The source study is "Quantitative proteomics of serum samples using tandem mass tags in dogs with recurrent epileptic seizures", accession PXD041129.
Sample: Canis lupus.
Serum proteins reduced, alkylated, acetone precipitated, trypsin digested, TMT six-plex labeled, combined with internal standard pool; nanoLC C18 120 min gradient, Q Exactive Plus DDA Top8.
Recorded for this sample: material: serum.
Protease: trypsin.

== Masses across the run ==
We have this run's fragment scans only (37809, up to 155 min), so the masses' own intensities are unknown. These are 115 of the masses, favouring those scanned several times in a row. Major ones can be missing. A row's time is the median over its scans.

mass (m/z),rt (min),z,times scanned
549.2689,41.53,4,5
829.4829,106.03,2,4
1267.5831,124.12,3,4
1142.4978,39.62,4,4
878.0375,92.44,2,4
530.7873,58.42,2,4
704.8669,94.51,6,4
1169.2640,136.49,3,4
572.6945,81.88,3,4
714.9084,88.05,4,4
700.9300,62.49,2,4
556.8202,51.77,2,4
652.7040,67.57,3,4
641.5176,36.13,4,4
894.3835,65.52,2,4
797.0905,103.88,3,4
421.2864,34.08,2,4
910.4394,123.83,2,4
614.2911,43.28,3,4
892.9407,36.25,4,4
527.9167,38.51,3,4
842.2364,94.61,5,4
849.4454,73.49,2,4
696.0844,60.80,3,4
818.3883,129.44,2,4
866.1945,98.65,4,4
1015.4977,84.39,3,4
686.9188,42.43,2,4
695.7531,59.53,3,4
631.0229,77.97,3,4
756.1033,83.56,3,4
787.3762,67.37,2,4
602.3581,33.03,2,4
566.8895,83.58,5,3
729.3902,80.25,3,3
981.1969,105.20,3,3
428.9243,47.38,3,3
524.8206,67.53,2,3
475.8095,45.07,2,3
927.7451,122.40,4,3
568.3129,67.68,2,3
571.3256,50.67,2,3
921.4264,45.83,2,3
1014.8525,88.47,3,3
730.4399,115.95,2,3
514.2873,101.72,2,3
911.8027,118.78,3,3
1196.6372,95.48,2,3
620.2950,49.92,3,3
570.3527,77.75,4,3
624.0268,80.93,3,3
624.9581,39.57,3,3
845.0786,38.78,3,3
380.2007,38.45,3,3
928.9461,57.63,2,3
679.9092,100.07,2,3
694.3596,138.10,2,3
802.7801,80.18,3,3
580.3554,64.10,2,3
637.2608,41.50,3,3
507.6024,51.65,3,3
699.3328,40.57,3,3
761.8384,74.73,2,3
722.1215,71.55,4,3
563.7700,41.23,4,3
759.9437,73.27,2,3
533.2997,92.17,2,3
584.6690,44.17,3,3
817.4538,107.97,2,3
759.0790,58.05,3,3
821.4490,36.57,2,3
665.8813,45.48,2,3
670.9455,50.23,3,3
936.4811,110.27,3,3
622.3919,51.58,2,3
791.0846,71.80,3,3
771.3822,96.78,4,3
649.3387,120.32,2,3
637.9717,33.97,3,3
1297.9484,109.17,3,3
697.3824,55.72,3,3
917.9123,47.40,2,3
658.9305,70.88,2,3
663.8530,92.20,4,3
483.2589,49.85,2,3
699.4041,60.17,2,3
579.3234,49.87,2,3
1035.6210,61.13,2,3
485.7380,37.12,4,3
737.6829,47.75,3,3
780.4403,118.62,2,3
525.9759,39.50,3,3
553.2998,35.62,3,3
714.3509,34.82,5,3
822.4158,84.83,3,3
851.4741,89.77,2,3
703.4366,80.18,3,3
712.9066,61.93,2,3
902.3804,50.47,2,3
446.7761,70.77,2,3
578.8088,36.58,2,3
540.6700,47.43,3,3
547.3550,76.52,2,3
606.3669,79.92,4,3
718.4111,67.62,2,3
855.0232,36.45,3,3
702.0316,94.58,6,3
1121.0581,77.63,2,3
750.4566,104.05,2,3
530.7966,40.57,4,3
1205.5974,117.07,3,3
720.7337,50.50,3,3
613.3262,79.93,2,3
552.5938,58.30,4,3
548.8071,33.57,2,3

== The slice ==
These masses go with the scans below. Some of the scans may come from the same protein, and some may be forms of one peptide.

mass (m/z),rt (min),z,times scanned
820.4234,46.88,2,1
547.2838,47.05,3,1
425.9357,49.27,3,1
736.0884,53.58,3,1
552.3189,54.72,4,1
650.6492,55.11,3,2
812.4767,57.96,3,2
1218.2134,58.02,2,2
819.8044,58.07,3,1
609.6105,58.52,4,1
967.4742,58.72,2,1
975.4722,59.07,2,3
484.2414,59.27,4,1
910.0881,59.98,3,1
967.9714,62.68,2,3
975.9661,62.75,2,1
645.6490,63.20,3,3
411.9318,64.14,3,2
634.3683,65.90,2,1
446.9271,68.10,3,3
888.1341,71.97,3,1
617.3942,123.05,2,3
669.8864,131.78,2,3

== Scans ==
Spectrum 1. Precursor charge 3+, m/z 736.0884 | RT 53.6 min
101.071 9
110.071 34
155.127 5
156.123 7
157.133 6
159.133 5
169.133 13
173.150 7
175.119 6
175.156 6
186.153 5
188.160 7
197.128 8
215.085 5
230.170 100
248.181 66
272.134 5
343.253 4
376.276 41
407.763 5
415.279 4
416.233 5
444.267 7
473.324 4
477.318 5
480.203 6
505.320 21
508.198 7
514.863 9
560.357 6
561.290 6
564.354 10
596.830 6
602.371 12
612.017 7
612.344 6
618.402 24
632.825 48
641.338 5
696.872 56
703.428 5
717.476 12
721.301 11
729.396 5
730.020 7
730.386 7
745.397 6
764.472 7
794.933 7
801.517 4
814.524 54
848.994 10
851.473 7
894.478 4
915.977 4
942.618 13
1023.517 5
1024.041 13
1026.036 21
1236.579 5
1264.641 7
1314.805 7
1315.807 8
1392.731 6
Peak annotations: y1 376.276, y2 505.320, y3 618.402, y4 717.476, y5 814.524, y5²⁺ 407.763, b7 1392.731, b7²⁺ 696.872, b8²⁺ 745.397, b9²⁺ 794.933, b10²⁺ 851.473, cleaved tag 230.170
Top candidate: LK[TMT6plex]EC[Carbamidomethyl]C[Carbamidomethyl]DK[TMT6plex]PVLEK[TMT6plex]
ID confidence: 75%
Source protein: Albumin (ALB, P49822), if the peptide is right

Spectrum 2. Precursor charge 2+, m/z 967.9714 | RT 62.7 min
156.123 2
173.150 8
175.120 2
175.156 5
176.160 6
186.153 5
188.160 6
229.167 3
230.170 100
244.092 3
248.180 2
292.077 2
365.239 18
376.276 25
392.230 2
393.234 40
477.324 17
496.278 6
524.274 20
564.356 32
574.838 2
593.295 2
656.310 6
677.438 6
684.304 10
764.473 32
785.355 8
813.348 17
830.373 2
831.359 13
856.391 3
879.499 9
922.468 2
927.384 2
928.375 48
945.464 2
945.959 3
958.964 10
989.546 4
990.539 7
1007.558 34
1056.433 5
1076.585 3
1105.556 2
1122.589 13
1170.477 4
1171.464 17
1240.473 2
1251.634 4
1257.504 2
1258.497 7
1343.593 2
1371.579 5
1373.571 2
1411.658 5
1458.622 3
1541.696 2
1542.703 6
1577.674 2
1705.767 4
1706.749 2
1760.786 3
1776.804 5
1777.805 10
Peak annotations: y1 376.276, y2 477.324, y3 564.356, y4 677.438, y5 764.473, y6 879.499, y7 1007.558, y8 1122.589, y9 1251.634, y10 1411.658, y11 1542.703, b1 393.234, b2 524.274, b3 684.304, b4 813.348, b5 928.375, b6 1056.433, b7 1171.464, b8 1258.497, b9 1371.579, b10 1458.622, y7-H2O 989.546, y7-NH3 990.539, y8-NH3 1105.556, b8-H2O 1240.473, a1 365.239, a2 496.278, a3 656.310, a4 785.355, parent-H2O²⁺ 958.964, internal N[Deamidated]Q 244.092, internal MC[Carbamidomethyl] 292.077, cleaved tag 230.170
Top candidate: [TMT6plex]-YMC[Carbamidomethyl]EN[Deamidated]QDSISTK[TMT6plex]
ID confidence: 99%
Source protein: Albumin (ALB, P49822)

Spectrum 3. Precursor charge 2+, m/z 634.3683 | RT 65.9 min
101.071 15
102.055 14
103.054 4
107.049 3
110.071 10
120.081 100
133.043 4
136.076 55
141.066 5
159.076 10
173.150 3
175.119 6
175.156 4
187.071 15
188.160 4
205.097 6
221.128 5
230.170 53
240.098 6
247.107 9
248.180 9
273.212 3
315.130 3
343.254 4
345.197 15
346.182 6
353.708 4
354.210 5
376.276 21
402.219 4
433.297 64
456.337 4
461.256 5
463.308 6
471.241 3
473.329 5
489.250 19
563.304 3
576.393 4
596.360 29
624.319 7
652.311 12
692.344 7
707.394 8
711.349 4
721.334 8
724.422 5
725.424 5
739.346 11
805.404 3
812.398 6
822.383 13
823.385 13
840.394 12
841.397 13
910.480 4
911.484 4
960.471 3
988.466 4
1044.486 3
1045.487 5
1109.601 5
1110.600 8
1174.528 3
Peak annotations: y1 376.276, y2 463.308, y3 576.393, b1 345.197, b3 563.304, b4 692.344, E immonium 102.055, F immonium 120.081, cleaved tag 230.170
Top candidate: [TMT6plex]-DFAEISK[TMT6plex]
ID confidence: 45%
Source protein: Albumin (ALB, P49822), if the peptide is right

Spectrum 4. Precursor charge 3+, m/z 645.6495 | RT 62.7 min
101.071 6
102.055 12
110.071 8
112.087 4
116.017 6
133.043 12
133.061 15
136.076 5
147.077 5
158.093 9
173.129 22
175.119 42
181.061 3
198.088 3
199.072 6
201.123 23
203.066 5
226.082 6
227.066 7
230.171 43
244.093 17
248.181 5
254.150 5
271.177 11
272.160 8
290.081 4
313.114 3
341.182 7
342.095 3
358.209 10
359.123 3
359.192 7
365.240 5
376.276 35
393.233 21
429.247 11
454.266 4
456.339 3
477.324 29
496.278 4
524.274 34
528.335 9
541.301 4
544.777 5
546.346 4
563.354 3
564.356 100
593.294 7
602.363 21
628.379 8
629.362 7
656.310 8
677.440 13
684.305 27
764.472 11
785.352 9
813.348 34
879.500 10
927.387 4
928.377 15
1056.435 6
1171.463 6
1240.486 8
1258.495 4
The same neutral mass as scan 2, at another charge and at about the same time. Shared peaks include scan 2's b7, b8, y1, y2, y3, y4, y5 and y6.
Peak annotations: y1 376.276, y2 477.324, y3 564.356, y4 677.440, y5 764.472, y6 879.500, b1 393.233, b2 524.274, b3 684.305, b4 813.348, b5 928.377, b6 1056.435, b7 1171.463, b8 1258.495, y3-H2O 546.346, b8-H2O 1240.486, a1 365.240, a2 496.278, a3 656.310, a4 785.352, internal SI-CO 173.129, internal SI 201.123, internal DS 203.066, internal N[Deamidated]Q 244.093, internal C[Carbamidomethyl]E 290.081, Q immonium 101.071, E immonium 102.055, C(cam) immonium 133.043, Y immonium 136.076, cleaved tag 230.171
Top candidate: [TMT6plex]-YMC[Carbamidomethyl]EN[Deamidated]QDSISTK[TMT6plex]
ID confidence: 90%
Alternatives: [TMT6plex]-YMC[Carbamidomethyl]ENQ[Deamidated]DSISTK[TMT6plex], 5%
The fragments leave the site open.
Source protein: Albumin (ALB, P49822)

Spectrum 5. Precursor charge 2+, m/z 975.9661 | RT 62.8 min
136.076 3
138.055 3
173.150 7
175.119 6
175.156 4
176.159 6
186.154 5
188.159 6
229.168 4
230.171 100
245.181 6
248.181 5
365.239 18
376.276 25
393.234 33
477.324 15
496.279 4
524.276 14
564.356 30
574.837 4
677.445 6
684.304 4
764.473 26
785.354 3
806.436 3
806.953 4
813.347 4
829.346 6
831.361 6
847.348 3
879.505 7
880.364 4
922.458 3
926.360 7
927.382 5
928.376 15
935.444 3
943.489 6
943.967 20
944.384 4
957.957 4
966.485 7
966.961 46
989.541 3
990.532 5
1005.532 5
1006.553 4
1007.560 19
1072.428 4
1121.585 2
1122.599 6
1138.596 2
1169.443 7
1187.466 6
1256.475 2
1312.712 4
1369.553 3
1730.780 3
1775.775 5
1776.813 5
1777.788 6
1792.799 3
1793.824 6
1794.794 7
Compared with scan 2, the neutral mass is about 15.99 Da heavier. Shared peaks include scan 2's y1, y2, y3, y4, y5, y6, y7 and y8. Shifted by that mass: that scan's b4 to 829.346, b5 to 944.384, b6 to 1072.428, b7 to 1187.466.
Peak annotations: y1 376.276, y2 477.324, y3 564.356, y4 677.445, y5 764.473, y6 879.505, y7 1007.560, y8 1122.599, b1 393.234, b4 829.346, b5 944.384, b6 1072.428, b7 1187.466, y7-H2O 989.541, y7-NH3 990.532, b5-H2O 926.360, b7-H2O 1169.443, b8-H2O 1256.475, b9-H2O 1369.553, a1 365.239, parent-CH4SO²⁺ 943.967, parent-H2O²⁺ 966.961, Y immonium 136.076, cleaved tag 230.171
Top candidate: [TMT6plex]-YM[Oxidation]C[Carbamidomethyl]EN[Deamidated]QDSISTK[TMT6plex]
ID confidence: 99%
Source protein: Albumin (ALB, P49822)

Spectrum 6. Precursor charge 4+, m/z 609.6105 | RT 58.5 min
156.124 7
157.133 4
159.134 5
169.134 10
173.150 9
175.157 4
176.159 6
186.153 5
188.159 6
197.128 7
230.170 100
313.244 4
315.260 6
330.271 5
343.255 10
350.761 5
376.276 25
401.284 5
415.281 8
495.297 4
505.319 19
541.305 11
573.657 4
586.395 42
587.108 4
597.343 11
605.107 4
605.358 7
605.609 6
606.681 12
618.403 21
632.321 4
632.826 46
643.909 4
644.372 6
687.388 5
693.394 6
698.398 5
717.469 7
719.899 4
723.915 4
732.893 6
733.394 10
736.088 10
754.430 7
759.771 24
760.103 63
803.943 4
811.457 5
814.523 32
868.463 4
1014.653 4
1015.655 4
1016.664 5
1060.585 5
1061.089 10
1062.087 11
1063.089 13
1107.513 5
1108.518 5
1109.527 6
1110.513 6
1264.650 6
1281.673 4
Peak annotations: y1 376.276, y2 505.319, y3 618.403, y4 717.469, y5 814.523, y6²⁺ 586.395, y7²⁺ 643.909, y9²⁺ 803.943, y10²⁺ 868.463, y11³⁺ 698.398, b1 343.255, b2²⁺ 350.761, b3²⁺ 415.281, b4²⁺ 495.297, b6 1264.650, b6²⁺ 632.826, b7²⁺ 811.457, b7³⁺ 541.305, b8³⁺ 573.657, b9³⁺ 606.681, b10³⁺ 644.372, b11³⁺ 687.388, a1 315.260, parent-H2O⁴⁺ 605.107, parent-NH3⁴⁺ 605.358, internal PV-CO 169.134, internal PV 197.128, cleaved tag 230.170, parent-NH3⁴⁺+i 605.609
Top candidate: [TMT6plex]-LK[TMT6plex]EC[Carbamidomethyl]C[Carbamidomethyl]DK[TMT6plex]PVLEK[TMT6plex]
ID confidence: 99%
Source protein: Albumin (ALB, P49822)

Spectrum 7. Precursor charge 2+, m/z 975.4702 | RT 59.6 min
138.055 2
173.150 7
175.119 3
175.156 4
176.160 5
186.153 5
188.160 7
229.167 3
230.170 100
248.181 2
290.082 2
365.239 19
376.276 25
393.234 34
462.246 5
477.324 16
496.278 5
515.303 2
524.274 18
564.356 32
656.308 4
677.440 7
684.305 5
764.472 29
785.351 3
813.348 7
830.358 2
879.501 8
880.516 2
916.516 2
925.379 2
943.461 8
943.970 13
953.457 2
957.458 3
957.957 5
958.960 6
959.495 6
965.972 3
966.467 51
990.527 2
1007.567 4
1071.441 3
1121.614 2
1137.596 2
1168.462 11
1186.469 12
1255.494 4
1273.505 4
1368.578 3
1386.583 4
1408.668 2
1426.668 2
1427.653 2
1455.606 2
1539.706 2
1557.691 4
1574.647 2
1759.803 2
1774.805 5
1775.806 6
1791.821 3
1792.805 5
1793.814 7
Against scan 5, the neutral mass is about 0.99 Da lighter. Shared peaks include scan 5's b1, y1, y2, y3, y4, y5, y6 and y7. Moved by the same mass: that scan's b6 to 1071.441, b7 to 1186.469.
Peak annotations: y1 376.276, y2 477.324, y3 564.356, y4 677.440, y5 764.472, y6 879.501, y7 1007.567, b1 393.234, b6 1071.441, b7 1186.469, b8 1273.505, b9 1386.583, y7-NH3 990.527, y11-H2O 1539.706, b5-H2O 925.379, b7-H2O 1168.462, b8-H2O 1255.494, b9-H2O 1368.578, b10-H2O 1455.606, a1 365.239, parent-H2O²⁺ 966.467, internal C[Carbamidomethyl]E 290.082, cleaved tag 230.170
Top candidate: [TMT6plex]-YM[Oxidation]C[Carbamidomethyl]ENQDSISTK[TMT6plex]
ID confidence: 99%
Source protein: Albumin (ALB, P49822)

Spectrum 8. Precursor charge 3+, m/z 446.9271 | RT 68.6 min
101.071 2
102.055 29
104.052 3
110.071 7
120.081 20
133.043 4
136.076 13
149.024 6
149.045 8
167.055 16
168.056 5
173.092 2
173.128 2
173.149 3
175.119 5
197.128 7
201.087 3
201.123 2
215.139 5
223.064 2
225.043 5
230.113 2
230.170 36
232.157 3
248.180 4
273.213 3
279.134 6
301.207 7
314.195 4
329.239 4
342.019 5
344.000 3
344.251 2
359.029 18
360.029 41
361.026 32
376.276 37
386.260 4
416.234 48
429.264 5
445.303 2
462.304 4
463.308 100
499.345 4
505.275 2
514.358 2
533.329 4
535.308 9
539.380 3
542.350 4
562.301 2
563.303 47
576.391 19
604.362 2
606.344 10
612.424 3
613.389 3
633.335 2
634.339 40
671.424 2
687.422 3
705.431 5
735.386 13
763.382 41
Peak annotations: y1 376.276, y2 463.308, y2²⁺ 232.157, y3 576.391, y4 705.431, b1 301.207, b2 416.234, b3 563.303, b4 634.339, b5 763.382, y4-H2O 687.422, a1 273.213, a3 535.308, a4 606.344, a5 735.386, internal AE-CO 173.092, internal IS-CO 173.128, internal AE 201.087, internal IS 201.123, E immonium 102.055, F immonium 120.081, cleaved tag 230.170
Top candidate: [TMT6plex]-ADFAEISK[TMT6plex]
ID confidence: 99%
Source protein: Albumin (ALB, P49822)

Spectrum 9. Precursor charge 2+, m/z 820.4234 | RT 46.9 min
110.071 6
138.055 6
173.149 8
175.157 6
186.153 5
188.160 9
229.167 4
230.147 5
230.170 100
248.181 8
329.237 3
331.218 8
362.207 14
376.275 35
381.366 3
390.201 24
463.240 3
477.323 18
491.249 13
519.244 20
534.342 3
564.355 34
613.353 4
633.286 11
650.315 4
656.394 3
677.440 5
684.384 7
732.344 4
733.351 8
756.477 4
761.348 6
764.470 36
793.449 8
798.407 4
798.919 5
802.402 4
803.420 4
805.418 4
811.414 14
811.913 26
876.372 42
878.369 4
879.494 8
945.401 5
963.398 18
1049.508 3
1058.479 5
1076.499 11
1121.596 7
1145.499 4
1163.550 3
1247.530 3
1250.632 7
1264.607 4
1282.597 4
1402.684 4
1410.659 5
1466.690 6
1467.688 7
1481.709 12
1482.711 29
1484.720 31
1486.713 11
Against scan 4, the neutral mass is about 295.09 Da lighter. The peaks in common include that scan's y1, y2, y3, y4, y5 and y6. Moved by the same mass: scan 4's b5 to 633.286 (b3 here), b6 to 761.348 (b4 here), b7 to 876.372 (b5 here), b8 to 963.398 (b6 here).
Peak annotations: y1 376.275, y2 477.323, y3 564.355, y4 677.440, y5 764.470, y6 879.494, y8 1121.596, y9 1250.632, b1 390.201, b2 519.244, b3 633.286, b4 761.348, b5 876.372, b6 963.398, b6-H2O 945.401, b7-H2O 1058.479, b8-H2O 1145.499, b9-NH3 1247.530, a1 362.207, a2 491.249, a4 733.351, parent-H2O²⁺ 811.414, parent-NH3²⁺ 811.913, cleaved tag 230.170
Top candidate: [TMT6plex]-C[Carbamidomethyl]ENQDSISTK[TMT6plex]
ID confidence: 99%
Source protein: Albumin (ALB, P49822)

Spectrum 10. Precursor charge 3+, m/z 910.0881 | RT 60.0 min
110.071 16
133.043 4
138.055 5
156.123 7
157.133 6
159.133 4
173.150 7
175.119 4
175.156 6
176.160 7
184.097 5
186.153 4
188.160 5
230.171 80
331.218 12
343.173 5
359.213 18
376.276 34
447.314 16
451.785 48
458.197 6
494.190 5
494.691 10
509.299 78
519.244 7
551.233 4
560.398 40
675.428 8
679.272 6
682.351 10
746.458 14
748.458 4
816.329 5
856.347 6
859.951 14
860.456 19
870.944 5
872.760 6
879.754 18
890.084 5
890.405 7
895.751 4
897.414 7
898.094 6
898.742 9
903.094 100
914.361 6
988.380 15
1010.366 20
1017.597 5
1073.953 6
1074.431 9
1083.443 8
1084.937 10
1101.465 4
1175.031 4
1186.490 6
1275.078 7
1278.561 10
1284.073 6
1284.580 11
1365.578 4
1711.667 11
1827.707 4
Peak annotations: y1 376.276, y2 447.314, y3 560.398, y4 675.428, y5 746.458, y6²⁺ 451.785, y7 1017.597, y7²⁺ 509.299, y10²⁺ 682.351, y13²⁺ 870.944, b1 359.213, b2 519.244, b3 679.272, b4 816.329, b6 988.380, b6²⁺ 494.691, b7 1101.465, b7²⁺ 551.233, b9 1365.578, b12 1711.667, b12²⁺ 856.347, b16²⁺ 1084.937, b7-H2O 1083.443, a1 331.218, internal DRA 343.173, internal ADDR 458.197, H immonium 110.071, C(cam) immonium 133.043, cleaved tag 230.171
Top candidate: [TMT6plex]-EC[Carbamidomethyl]C[Carbamidomethyl]HGDLLEC[Carbamidomethyl]ADDRADLAK[TMT6plex] and a sodium ion in place of a proton (+21.982 Da), position not fixed by the fragments
ID confidence: 90%
Source protein: Albumin (ALB, P49822)

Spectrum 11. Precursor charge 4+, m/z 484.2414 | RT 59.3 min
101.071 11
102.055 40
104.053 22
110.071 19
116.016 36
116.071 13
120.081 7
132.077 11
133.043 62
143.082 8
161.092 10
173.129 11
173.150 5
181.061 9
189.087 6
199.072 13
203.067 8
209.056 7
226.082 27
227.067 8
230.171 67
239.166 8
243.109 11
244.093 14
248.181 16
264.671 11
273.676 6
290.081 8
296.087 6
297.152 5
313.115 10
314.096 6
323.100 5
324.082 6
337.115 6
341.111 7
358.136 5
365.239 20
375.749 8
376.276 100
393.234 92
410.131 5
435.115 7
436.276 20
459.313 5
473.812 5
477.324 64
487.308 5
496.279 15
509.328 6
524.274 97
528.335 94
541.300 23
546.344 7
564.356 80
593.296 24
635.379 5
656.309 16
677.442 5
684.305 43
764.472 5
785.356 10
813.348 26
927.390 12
Against scan 4, this peptide measures about 0.99 Da lighter. Recurring here: that scan's b2, b3, b4, y1, y2, y3, y4 and y5. Shifted by that mass: that scan's b5 to 927.390.
Peak annotations: y1 376.276, y2 477.324, y2²⁺ 239.166, y3 564.356, y4 677.442, y5 764.472, b1 393.234, b2 524.274, b3 684.305, b4 813.348, b5 927.390, y2-H2O 459.313, y3-H2O 546.344, y3-H2O²⁺ 273.676, a1 365.239, a2 496.279, a3 656.309, a4 785.356, internal ST-CO 161.092, internal ST 189.087, internal DS 203.067, internal EN-H2O 226.082, internal NQ 243.109, internal EN 244.093, internal C[Carbamidomethyl]E 290.081, internal NQD 358.136, Q immonium 101.071, E immonium 102.055, M immonium 104.053, C(cam) immonium 133.043, cleaved tag 230.171
Top candidate: [TMT6plex]-YMC[Carbamidomethyl]ENQDSISTK[TMT6plex]
ID confidence: 99%
Source protein: Albumin (ALB, P49822)

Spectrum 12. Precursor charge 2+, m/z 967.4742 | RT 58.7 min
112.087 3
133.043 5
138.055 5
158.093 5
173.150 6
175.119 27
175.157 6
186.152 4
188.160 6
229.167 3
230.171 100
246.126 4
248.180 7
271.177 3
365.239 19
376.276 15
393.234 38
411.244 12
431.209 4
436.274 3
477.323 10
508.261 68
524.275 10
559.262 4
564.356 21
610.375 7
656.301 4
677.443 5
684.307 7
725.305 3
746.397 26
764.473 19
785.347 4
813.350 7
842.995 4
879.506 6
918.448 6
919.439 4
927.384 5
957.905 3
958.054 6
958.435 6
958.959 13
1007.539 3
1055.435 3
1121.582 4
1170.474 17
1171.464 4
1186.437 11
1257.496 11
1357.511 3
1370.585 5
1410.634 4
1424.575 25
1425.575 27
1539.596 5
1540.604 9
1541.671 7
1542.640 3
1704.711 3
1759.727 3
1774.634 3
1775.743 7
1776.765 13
The same neutral mass as scan 11, at another charge. Recurring here: that scan's b3, b4, b5, y1, y2, y3, y4 and y5.
Peak annotations: y1 376.276, y2 477.323, y3 564.356, y4 677.443, y5 764.473, y6 879.506, y7 1007.539, y8 1121.582, b1 393.234, b2 524.275, b3 684.307, b4 813.350, b5 927.384, b6 1055.435, b7 1170.474, b8 1257.496, b9 1370.585, b11-NH3 1541.671, a1 365.239, a3 656.301, a4 785.347, parent-NH3²⁺ 958.959, C(cam) immonium 133.043, cleaved tag 230.171
Top candidate: [TMT6plex]-YMC[Carbamidomethyl]ENQDSISTK[TMT6plex]
ID confidence: 99%
Source protein: Albumin (ALB, P49822)

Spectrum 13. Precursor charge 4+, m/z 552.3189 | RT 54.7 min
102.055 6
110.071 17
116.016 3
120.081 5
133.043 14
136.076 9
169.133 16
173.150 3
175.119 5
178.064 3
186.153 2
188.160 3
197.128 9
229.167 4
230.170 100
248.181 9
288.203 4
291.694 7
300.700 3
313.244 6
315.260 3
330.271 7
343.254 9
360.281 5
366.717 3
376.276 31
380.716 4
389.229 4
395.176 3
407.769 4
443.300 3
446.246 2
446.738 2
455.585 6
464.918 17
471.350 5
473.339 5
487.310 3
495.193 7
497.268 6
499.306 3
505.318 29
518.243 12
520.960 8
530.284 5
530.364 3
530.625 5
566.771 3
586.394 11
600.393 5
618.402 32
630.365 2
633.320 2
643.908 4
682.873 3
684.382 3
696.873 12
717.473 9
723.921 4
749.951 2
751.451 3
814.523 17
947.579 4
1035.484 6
Relative to scan 6, the neutral mass is about 229.17 Da lighter. Recurring here: scan 6's y1, y2, y3, y4, y5, y6²⁺ and y7²⁺. Moved by the same mass, divided by the ion's charge: scan 6's b3²⁺ to 300.700, b4²⁺ to 380.716, b6 to 1035.484, b6²⁺ to 518.243, b7²⁺ to 696.873.
Peak annotations: y1 376.276, y2 505.318, y3 618.402, y4 717.473, y5 814.523, y5²⁺ 407.769, y6²⁺ 586.394, y7²⁺ 643.908, y8²⁺ 723.921, b2 471.350, b3 600.393, b3²⁺ 300.700, b4²⁺ 380.716, b6 1035.484, b6²⁺ 518.243, b7²⁺ 696.873, b7³⁺ 464.918, b8³⁺ 497.268, y2-H2O 487.310, b3-H2O²⁺ 291.694, internal PV-CO 169.133, internal PV 197.128, internal C[Carbamidomethyl]DK[TMT6plex] 633.320, E immonium 102.055, C(cam) immonium 133.043, cleaved tag 230.170
Top candidate: LK[TMT6plex]EC[Carbamidomethyl]C[Carbamidomethyl]DK[TMT6plex]PVLEK[TMT6plex]
ID confidence: 99%
Source protein: Albumin (ALB, P49822)

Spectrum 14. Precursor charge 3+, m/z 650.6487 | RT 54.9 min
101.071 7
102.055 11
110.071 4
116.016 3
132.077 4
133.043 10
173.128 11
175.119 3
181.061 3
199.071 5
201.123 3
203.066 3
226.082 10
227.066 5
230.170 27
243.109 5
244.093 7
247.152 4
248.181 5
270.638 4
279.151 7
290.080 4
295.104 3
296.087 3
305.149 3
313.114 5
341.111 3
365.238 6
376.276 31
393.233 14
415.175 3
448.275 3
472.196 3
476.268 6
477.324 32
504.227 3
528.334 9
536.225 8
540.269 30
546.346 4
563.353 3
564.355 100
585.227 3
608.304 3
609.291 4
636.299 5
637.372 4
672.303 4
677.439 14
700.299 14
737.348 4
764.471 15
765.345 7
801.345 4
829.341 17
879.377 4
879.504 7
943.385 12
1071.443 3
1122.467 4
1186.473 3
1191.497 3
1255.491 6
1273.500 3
The same neutral mass as scan 7, in a different charge state, but 5 min earlier. The peaks in common include scan 7's b7, b8, y1, y2, y3, y4, y5 and y6.
Peak annotations: y1 376.276, y2 477.324, y3 564.355, y4 677.439, y5 764.471, y6 879.504, b1 393.233, b2 540.269, b3 700.299, b4 829.341, b5 943.385, b6 1071.443, b7 1186.473, b8 1273.500, y3-H2O 546.346, b2-CH4SO 476.268, b3-CH4SO 636.299, b4-CH4SO 765.345, b7-CH4SO 1122.467, b8-H2O 1255.491, a1 365.238, a3 672.303, a4 801.345, internal SI-CO 173.128, internal SI 201.123, internal DS 203.066, internal EN-H2O 226.082, internal NQ 243.109, internal EN 244.093, internal C[Carbamidomethyl]E 290.080, Q immonium 101.071, E immonium 102.055, C(cam) immonium 133.043, cleaved tag 230.170
Top candidate: [TMT6plex]-YM[Oxidation]C[Carbamidomethyl]ENQDSISTK[TMT6plex]
ID confidence: 99%
Source protein: Albumin (ALB, P49822)

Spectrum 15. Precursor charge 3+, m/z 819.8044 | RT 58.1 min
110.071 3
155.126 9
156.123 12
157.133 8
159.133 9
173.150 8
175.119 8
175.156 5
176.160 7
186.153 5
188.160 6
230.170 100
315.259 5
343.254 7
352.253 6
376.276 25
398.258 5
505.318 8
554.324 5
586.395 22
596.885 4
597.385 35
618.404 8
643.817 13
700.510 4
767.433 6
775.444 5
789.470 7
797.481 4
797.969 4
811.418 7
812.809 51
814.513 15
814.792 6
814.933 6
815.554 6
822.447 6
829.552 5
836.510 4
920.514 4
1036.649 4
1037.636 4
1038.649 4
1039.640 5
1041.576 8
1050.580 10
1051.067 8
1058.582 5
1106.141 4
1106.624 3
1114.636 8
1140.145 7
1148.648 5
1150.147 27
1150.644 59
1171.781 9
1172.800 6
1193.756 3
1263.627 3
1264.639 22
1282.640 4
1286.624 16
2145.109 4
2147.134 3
Compared with scan 6, the neutral mass is about 21.98 Da heavier. The peaks in common include that scan's b1, y1, y2, y3 and y6²⁺. Shifted by that mass, divided by the ion's charge: scan 6's b6 to 1286.624, b6²⁺ to 643.817, b7²⁺ to 822.447, y9²⁺ to 814.933.
Peak annotations: y1 376.276, y2 505.318, y3 618.404, y6 1171.781, y6²⁺ 586.395, y9²⁺ 814.933, b1 343.254, b2 700.510, b3 829.552, b6 1286.624, b6²⁺ 643.817, b7²⁺ 822.447, b9²⁺ 920.514, b11²⁺ 1041.576, a1 315.259, cleaved tag 230.170
Top candidate: [TMT6plex]-LK[TMT6plex]EC[Carbamidomethyl]C[Carbamidomethyl]DK[TMT6plex]PVLEK[TMT6plex] with a sodium ion in place of a proton (+21.982 Da); the site is not settled
ID confidence: 90%
Source protein: Albumin (ALB, P49822)

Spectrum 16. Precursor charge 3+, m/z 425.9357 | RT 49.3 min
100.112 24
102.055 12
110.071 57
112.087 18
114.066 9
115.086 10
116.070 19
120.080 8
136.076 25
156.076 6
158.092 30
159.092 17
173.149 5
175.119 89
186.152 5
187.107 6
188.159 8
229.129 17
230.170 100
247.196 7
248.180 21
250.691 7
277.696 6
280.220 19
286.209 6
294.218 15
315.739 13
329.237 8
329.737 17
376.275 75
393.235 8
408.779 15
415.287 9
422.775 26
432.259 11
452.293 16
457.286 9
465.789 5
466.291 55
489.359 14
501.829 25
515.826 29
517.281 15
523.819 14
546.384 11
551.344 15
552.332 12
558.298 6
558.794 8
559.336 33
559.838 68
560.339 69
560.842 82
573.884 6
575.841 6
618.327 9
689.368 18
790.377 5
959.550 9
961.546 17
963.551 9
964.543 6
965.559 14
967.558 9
Peak annotations: y1 175.119, y4 432.259, y5 618.327, y6 689.368, b1²⁺ 294.218, b2²⁺ 329.737, b3²⁺ 422.775, b4²⁺ 466.291, b5²⁺ 515.826, b6²⁺ 551.344, y1-NH3 158.092, y2-NH3 229.129, b4-H2O²⁺ 457.286, R-NH3 immonium 112.087, W immonium 159.092, cleaved tag 230.170
Top candidate: [TMT6plex]-K[TMT6plex]AWSVAR
ID confidence: 99%
Source protein: Albumin (ALB, P49822)

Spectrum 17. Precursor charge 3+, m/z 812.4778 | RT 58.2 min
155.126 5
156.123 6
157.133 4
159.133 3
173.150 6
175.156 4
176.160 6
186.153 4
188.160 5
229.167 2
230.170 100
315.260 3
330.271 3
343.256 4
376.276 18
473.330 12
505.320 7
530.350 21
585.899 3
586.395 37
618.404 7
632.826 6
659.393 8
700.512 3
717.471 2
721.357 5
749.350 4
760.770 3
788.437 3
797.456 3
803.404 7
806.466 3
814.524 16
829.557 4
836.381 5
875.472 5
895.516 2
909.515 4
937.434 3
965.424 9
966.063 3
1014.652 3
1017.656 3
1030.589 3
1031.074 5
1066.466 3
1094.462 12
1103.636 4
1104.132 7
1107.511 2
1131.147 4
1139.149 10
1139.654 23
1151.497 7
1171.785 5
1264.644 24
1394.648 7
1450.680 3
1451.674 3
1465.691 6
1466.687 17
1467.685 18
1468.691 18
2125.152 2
Same neutral mass as scan 6, at another charge and at about the same time. Recurring here: that scan's b6, b6²⁺, y1, y2, y3, y4, y5 and y6²⁺.
Peak annotations: y1 376.276, y2 505.320, y3 618.404, y4 717.471, y5 814.524, y6 1171.785, y6²⁺ 586.395, b1 343.256, b2 700.512, b3 829.557, b6 1264.644, b6²⁺ 632.826, b9²⁺ 909.515, b10²⁺ 966.063, b11²⁺ 1030.589, a1 315.260, cleaved tag 230.170
Top candidate: [TMT6plex]-LK[TMT6plex]EC[Carbamidomethyl]C[Carbamidomethyl]DK[TMT6plex]PVLEK[TMT6plex]
ID confidence: 99%
Source protein: Albumin (ALB, P49822)

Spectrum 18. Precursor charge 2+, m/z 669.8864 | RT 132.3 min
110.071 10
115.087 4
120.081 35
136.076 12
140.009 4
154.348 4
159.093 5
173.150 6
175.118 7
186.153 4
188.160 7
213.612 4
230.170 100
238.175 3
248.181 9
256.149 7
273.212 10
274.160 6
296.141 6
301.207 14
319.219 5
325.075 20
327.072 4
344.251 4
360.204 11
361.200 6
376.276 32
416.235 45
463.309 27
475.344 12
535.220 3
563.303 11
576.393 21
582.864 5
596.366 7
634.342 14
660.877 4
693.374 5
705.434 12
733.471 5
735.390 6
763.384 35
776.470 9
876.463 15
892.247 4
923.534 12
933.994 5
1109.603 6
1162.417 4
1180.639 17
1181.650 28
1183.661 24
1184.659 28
The same neutral mass as scan 8, at another charge, but 64 min later. The peaks in common include that scan's b2, b3, b4, b5, y1, y2, y3 and y4.
Peak annotations: y1 376.276, y2 463.309, y3 576.393, y4 705.434, y5 776.470, y6 923.534, b1 301.207, b2 416.235, b3 563.303, b4 634.342, b5 763.384, b6 876.463, a1 273.212, a5 735.390, parent-H2O²⁺ 660.877, F immonium 120.081, cleaved tag 230.170
Top candidate: [TMT6plex]-ADFAEISK[TMT6plex]
ID confidence: 99%
Source protein: Albumin (ALB, P49822)

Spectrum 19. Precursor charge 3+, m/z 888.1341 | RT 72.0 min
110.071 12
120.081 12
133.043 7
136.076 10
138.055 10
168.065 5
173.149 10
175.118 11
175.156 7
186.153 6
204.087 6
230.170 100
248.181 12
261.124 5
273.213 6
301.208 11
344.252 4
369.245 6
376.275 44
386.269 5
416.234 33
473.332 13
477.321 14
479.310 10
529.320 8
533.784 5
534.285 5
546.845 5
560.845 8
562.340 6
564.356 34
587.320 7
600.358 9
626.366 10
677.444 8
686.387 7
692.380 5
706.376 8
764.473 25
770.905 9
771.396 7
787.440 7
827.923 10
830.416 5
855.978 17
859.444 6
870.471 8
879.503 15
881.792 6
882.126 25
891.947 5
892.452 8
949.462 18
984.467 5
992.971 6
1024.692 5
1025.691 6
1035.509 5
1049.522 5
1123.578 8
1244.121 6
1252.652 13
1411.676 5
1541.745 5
Peak annotations: y1 376.275, y2 477.321, y3 564.356, y4 677.444, y5 764.473, y6 879.503, y15²⁺ 1123.578, b1 301.208, b2 416.234, b3 529.320, b4 600.358, b5²⁺ 479.310, b6²⁺ 560.845, b7²⁺ 626.366, b8²⁺ 706.376, b9²⁺ 770.905, b10²⁺ 827.923, b11²⁺ 891.947, b12²⁺ 949.462, b13²⁺ 992.971, b14²⁺ 1049.522, b13-NH3²⁺ 984.467, a1 273.213, parent-H2O³⁺ 881.792, parent-NH3³⁺ 882.126, C(cam) immonium 133.043, Y immonium 136.076, cleaved tag 230.170, b11²⁺+i 892.452
Top candidate: [TMT6plex]-ADLAK[TMT6plex]YMC[Carbamidomethyl]ENQDSISTK[TMT6plex] as its M+1 isotope
ID confidence: 99%
Source protein: Albumin (ALB, P49822)

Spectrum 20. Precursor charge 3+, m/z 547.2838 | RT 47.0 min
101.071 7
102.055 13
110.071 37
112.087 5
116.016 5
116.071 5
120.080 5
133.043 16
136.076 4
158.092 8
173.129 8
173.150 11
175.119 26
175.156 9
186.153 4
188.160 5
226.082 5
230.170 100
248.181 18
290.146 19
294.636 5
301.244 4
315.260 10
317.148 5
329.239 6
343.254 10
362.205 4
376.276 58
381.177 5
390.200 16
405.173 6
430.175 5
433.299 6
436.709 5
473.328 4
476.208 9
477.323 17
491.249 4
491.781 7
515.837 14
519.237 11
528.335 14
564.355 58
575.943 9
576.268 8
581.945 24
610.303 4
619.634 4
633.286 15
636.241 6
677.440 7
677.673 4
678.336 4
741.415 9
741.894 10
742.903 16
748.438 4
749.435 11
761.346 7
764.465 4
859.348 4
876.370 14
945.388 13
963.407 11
The same neutral mass as scan 9, in a different charge state and at about the same time. Recurring here: that scan's b4, b5, b6, y1, y2, y3, y4 and y5.
Peak annotations: y1 376.276, y2 477.323, y3 564.355, y4 677.440, y5 764.465, b1 390.200, b2 519.237, b3 633.286, b4 761.346, b5 876.370, b6 963.407, b5-NH3 859.348, b6-H2O 945.388, a1 362.205, a2 491.249, Q immonium 101.071, E immonium 102.055, C(cam) immonium 133.043, cleaved tag 230.170
Top candidate: [TMT6plex]-C[Carbamidomethyl]ENQDSISTK[TMT6plex]
ID confidence: 99%
Source protein: Albumin (ALB, P49822)

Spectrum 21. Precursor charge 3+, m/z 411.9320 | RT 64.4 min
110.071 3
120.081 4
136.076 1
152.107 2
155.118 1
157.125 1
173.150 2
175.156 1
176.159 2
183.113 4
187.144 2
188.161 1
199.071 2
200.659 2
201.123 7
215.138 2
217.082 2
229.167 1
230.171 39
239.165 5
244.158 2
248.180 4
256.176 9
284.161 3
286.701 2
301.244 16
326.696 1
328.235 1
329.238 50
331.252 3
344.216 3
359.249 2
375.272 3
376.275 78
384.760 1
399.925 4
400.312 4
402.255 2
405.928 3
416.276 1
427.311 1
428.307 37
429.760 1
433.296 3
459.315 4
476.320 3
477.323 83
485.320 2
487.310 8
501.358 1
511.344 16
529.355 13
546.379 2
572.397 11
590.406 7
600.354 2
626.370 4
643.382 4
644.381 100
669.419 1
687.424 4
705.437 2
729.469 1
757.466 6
Peak annotations: y1 376.275, y2 477.323, y2²⁺ 239.165, y3 590.406, y4 705.437, b1 329.238, b2 428.307, b3 529.355, b4 644.381, b5 757.466, y1-NH3 359.249, y2-H2O 459.315, y3-H2O 572.397, y3-H2O²⁺ 286.701, y4-H2O 687.424, y4-H2O²⁺ 344.216, b3-H2O 511.344, b4-H2O 626.370, a1 301.244, a2 400.312, a3 501.358, a5 729.469, parent-H2O³⁺ 405.928, internal VT-H2O 183.113, internal LT-CO 187.144, internal TD-H2O 199.071, internal VT 201.123, internal LT 215.138, internal TD 217.082, cleaved tag 230.171
Top candidate: [TMT6plex]-VVTDLTK[TMT6plex]
ID confidence: 99%
Source protein: Albumin (ALB, P49822)

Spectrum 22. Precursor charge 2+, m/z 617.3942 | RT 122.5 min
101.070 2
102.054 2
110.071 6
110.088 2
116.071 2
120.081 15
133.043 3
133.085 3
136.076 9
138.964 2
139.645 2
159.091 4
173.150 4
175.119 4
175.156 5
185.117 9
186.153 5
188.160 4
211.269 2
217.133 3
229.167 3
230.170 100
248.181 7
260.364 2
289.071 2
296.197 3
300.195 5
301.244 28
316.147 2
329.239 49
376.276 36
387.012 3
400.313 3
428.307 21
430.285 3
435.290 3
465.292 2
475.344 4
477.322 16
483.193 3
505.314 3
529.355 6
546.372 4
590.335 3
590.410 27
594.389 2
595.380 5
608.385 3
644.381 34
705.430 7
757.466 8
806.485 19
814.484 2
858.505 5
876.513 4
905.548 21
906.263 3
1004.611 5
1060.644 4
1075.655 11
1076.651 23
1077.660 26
Same neutral mass as scan 21, in a different charge state, but 58 min later. The peaks in common include that scan's b2, b3, b4, b5, y1, y2, y3 and y4.
Peak annotations: y1 376.276, y2 477.322, y3 590.410, y4 705.430, y5 806.485, y6 905.548, b1 329.239, b2 428.307, b3 529.355, b4 644.381, b5 757.466, b6 858.505, a1 301.244, a2 400.313, parent-H2O²⁺ 608.385, cleaved tag 230.170
Top candidate: [TMT6plex]-VVTDLTK[TMT6plex]
ID confidence: 99%
Source protein: Albumin (ALB, P49822)

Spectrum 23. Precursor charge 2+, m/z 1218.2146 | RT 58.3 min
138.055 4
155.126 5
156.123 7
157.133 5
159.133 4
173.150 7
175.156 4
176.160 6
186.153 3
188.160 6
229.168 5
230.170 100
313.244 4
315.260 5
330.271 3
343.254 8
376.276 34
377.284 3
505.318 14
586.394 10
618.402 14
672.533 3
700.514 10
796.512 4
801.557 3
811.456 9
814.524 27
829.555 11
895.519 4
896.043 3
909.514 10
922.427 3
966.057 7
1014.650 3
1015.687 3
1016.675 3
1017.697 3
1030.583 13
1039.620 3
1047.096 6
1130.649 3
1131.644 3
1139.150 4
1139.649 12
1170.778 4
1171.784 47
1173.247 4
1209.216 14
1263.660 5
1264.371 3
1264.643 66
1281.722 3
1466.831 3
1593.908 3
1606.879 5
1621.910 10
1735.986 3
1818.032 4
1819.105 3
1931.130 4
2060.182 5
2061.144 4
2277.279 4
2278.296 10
Same neutral mass as scan 6, in a different charge state and at about the same time. Recurring here: that scan's b1, b6, b7²⁺, y1, y2, y3, y5 and y6²⁺.
Peak annotations: y1 376.276, y2 505.318, y3 618.402, y5 814.524, y6 1171.784, y6²⁺ 586.394, y9 1606.879, y11²⁺ 1047.096, b1 343.254, b2 700.514, b3 829.555, b6 1264.643, b7 1621.910, b7²⁺ 811.456, b9 1818.032, b9²⁺ 909.514, b10 1931.130, b10²⁺ 966.057, b11²⁺ 1030.583, y5-H2O 796.512, a1 315.260, a3 801.557, a7 1593.908, parent-H2O²⁺ 1209.216, cleaved tag 230.170
Top candidate: [TMT6plex]-LK[TMT6plex]EC[Carbamidomethyl]C[Carbamidomethyl]DK[TMT6plex]PVLEK[TMT6plex]
ID confidence: 99%
Source protein: Albumin (ALB, P49822)

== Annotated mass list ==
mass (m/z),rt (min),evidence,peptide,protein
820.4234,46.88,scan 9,[TMT6plex]-C[Carbamidomethyl]ENQDSISTK[TMT6plex],ALB
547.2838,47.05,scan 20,[TMT6plex]-C[Carbamidomethyl]ENQDSISTK[TMT6plex],ALB
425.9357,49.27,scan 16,[TMT6plex]-K[TMT6plex]AWSVAR,ALB
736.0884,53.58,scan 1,LK[TMT6plex]EC[Carbamidomethyl]C[Carbamidomethyl]DK[TMT6plex]PVLEK[TMT6plex] (uncertain),"ALB, if the peptide is right"
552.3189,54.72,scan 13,LK[TMT6plex]EC[Carbamidomethyl]C[Carbamidomethyl]DK[TMT6plex]PVLEK[TMT6plex],ALB
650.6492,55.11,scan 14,[TMT6plex]-YM[Oxidation]C[Carbamidomethyl]ENQDSISTK[TMT6plex],ALB
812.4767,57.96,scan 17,[TMT6plex]-LK[TMT6plex]EC[Carbamidomethyl]C[Carbamidomethyl]DK[TMT6plex]PVLEK[TMT6plex],ALB
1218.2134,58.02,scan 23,[TMT6plex]-LK[TMT6plex]EC[Carbamidomethyl]C[Carbamidomethyl]DK[TMT6plex]PVLEK[TMT6plex],ALB
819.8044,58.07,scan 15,"[TMT6plex]-LK[TMT6plex]EC[Carbamidomethyl]C[Carbamidomethyl]DK[TMT6plex]PVLEK[TMT6plex] plus a sodium ion in place of a proton (+21.982 Da), site not determined",ALB
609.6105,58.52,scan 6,[TMT6plex]-LK[TMT6plex]EC[Carbamidomethyl]C[Carbamidomethyl]DK[TMT6plex]PVLEK[TMT6plex],ALB
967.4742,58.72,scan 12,[TMT6plex]-YMC[Carbamidomethyl]ENQDSISTK[TMT6plex],ALB
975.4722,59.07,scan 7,[TMT6plex]-YM[Oxidation]C[Carbamidomethyl]ENQDSISTK[TMT6plex],ALB
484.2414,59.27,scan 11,[TMT6plex]-YMC[Carbamidomethyl]ENQDSISTK[TMT6plex],ALB
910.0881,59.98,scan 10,[TMT6plex]-EC[Carbamidomethyl]C[Carbamidomethyl]HGDLLEC[Carbamidomethyl]ADDRADLAK[TMT6plex] with a sodium ion in place of a proton (+21.982 Da); the site is not settled,ALB
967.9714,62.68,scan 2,[TMT6plex]-YMC[Carbamidomethyl]EN[Deamidated]QDSISTK[TMT6plex],ALB
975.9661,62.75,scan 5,[TMT6plex]-YM[Oxidation]C[Carbamidomethyl]EN[Deamidated]QDSISTK[TMT6plex],ALB
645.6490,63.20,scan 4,[TMT6plex]-YMC[Carbamidomethyl]EN[Deamidated]QDSISTK[TMT6plex] (site uncertain),ALB
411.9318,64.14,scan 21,[TMT6plex]-VVTDLTK[TMT6plex],ALB
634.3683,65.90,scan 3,[TMT6plex]-DFAEISK[TMT6plex] (only a guess),"ALB, if the peptide is right"
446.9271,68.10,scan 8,[TMT6plex]-ADFAEISK[TMT6plex],ALB
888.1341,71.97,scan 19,[TMT6plex]-ADLAK[TMT6plex]YMC[Carbamidomethyl]ENQDSISTK[TMT6plex] as its M+1 isotope,ALB
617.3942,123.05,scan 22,[TMT6plex]-VVTDLTK[TMT6plex],ALB
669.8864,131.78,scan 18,[TMT6plex]-ADFAEISK[TMT6plex],ALB

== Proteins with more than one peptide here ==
- Scans 2, 4, 5, 6, 7, 8, 9, 10, 11, 12, 13, 14, 15, 16, 17, 18, 19, 20, 21, 22 and 23: 8 peptides of Albumin (ALB, P49822). These scans cover residues 236-242, 250-264 and 268-310 of its 608 residues. Scans 1 and 3 may belong here too.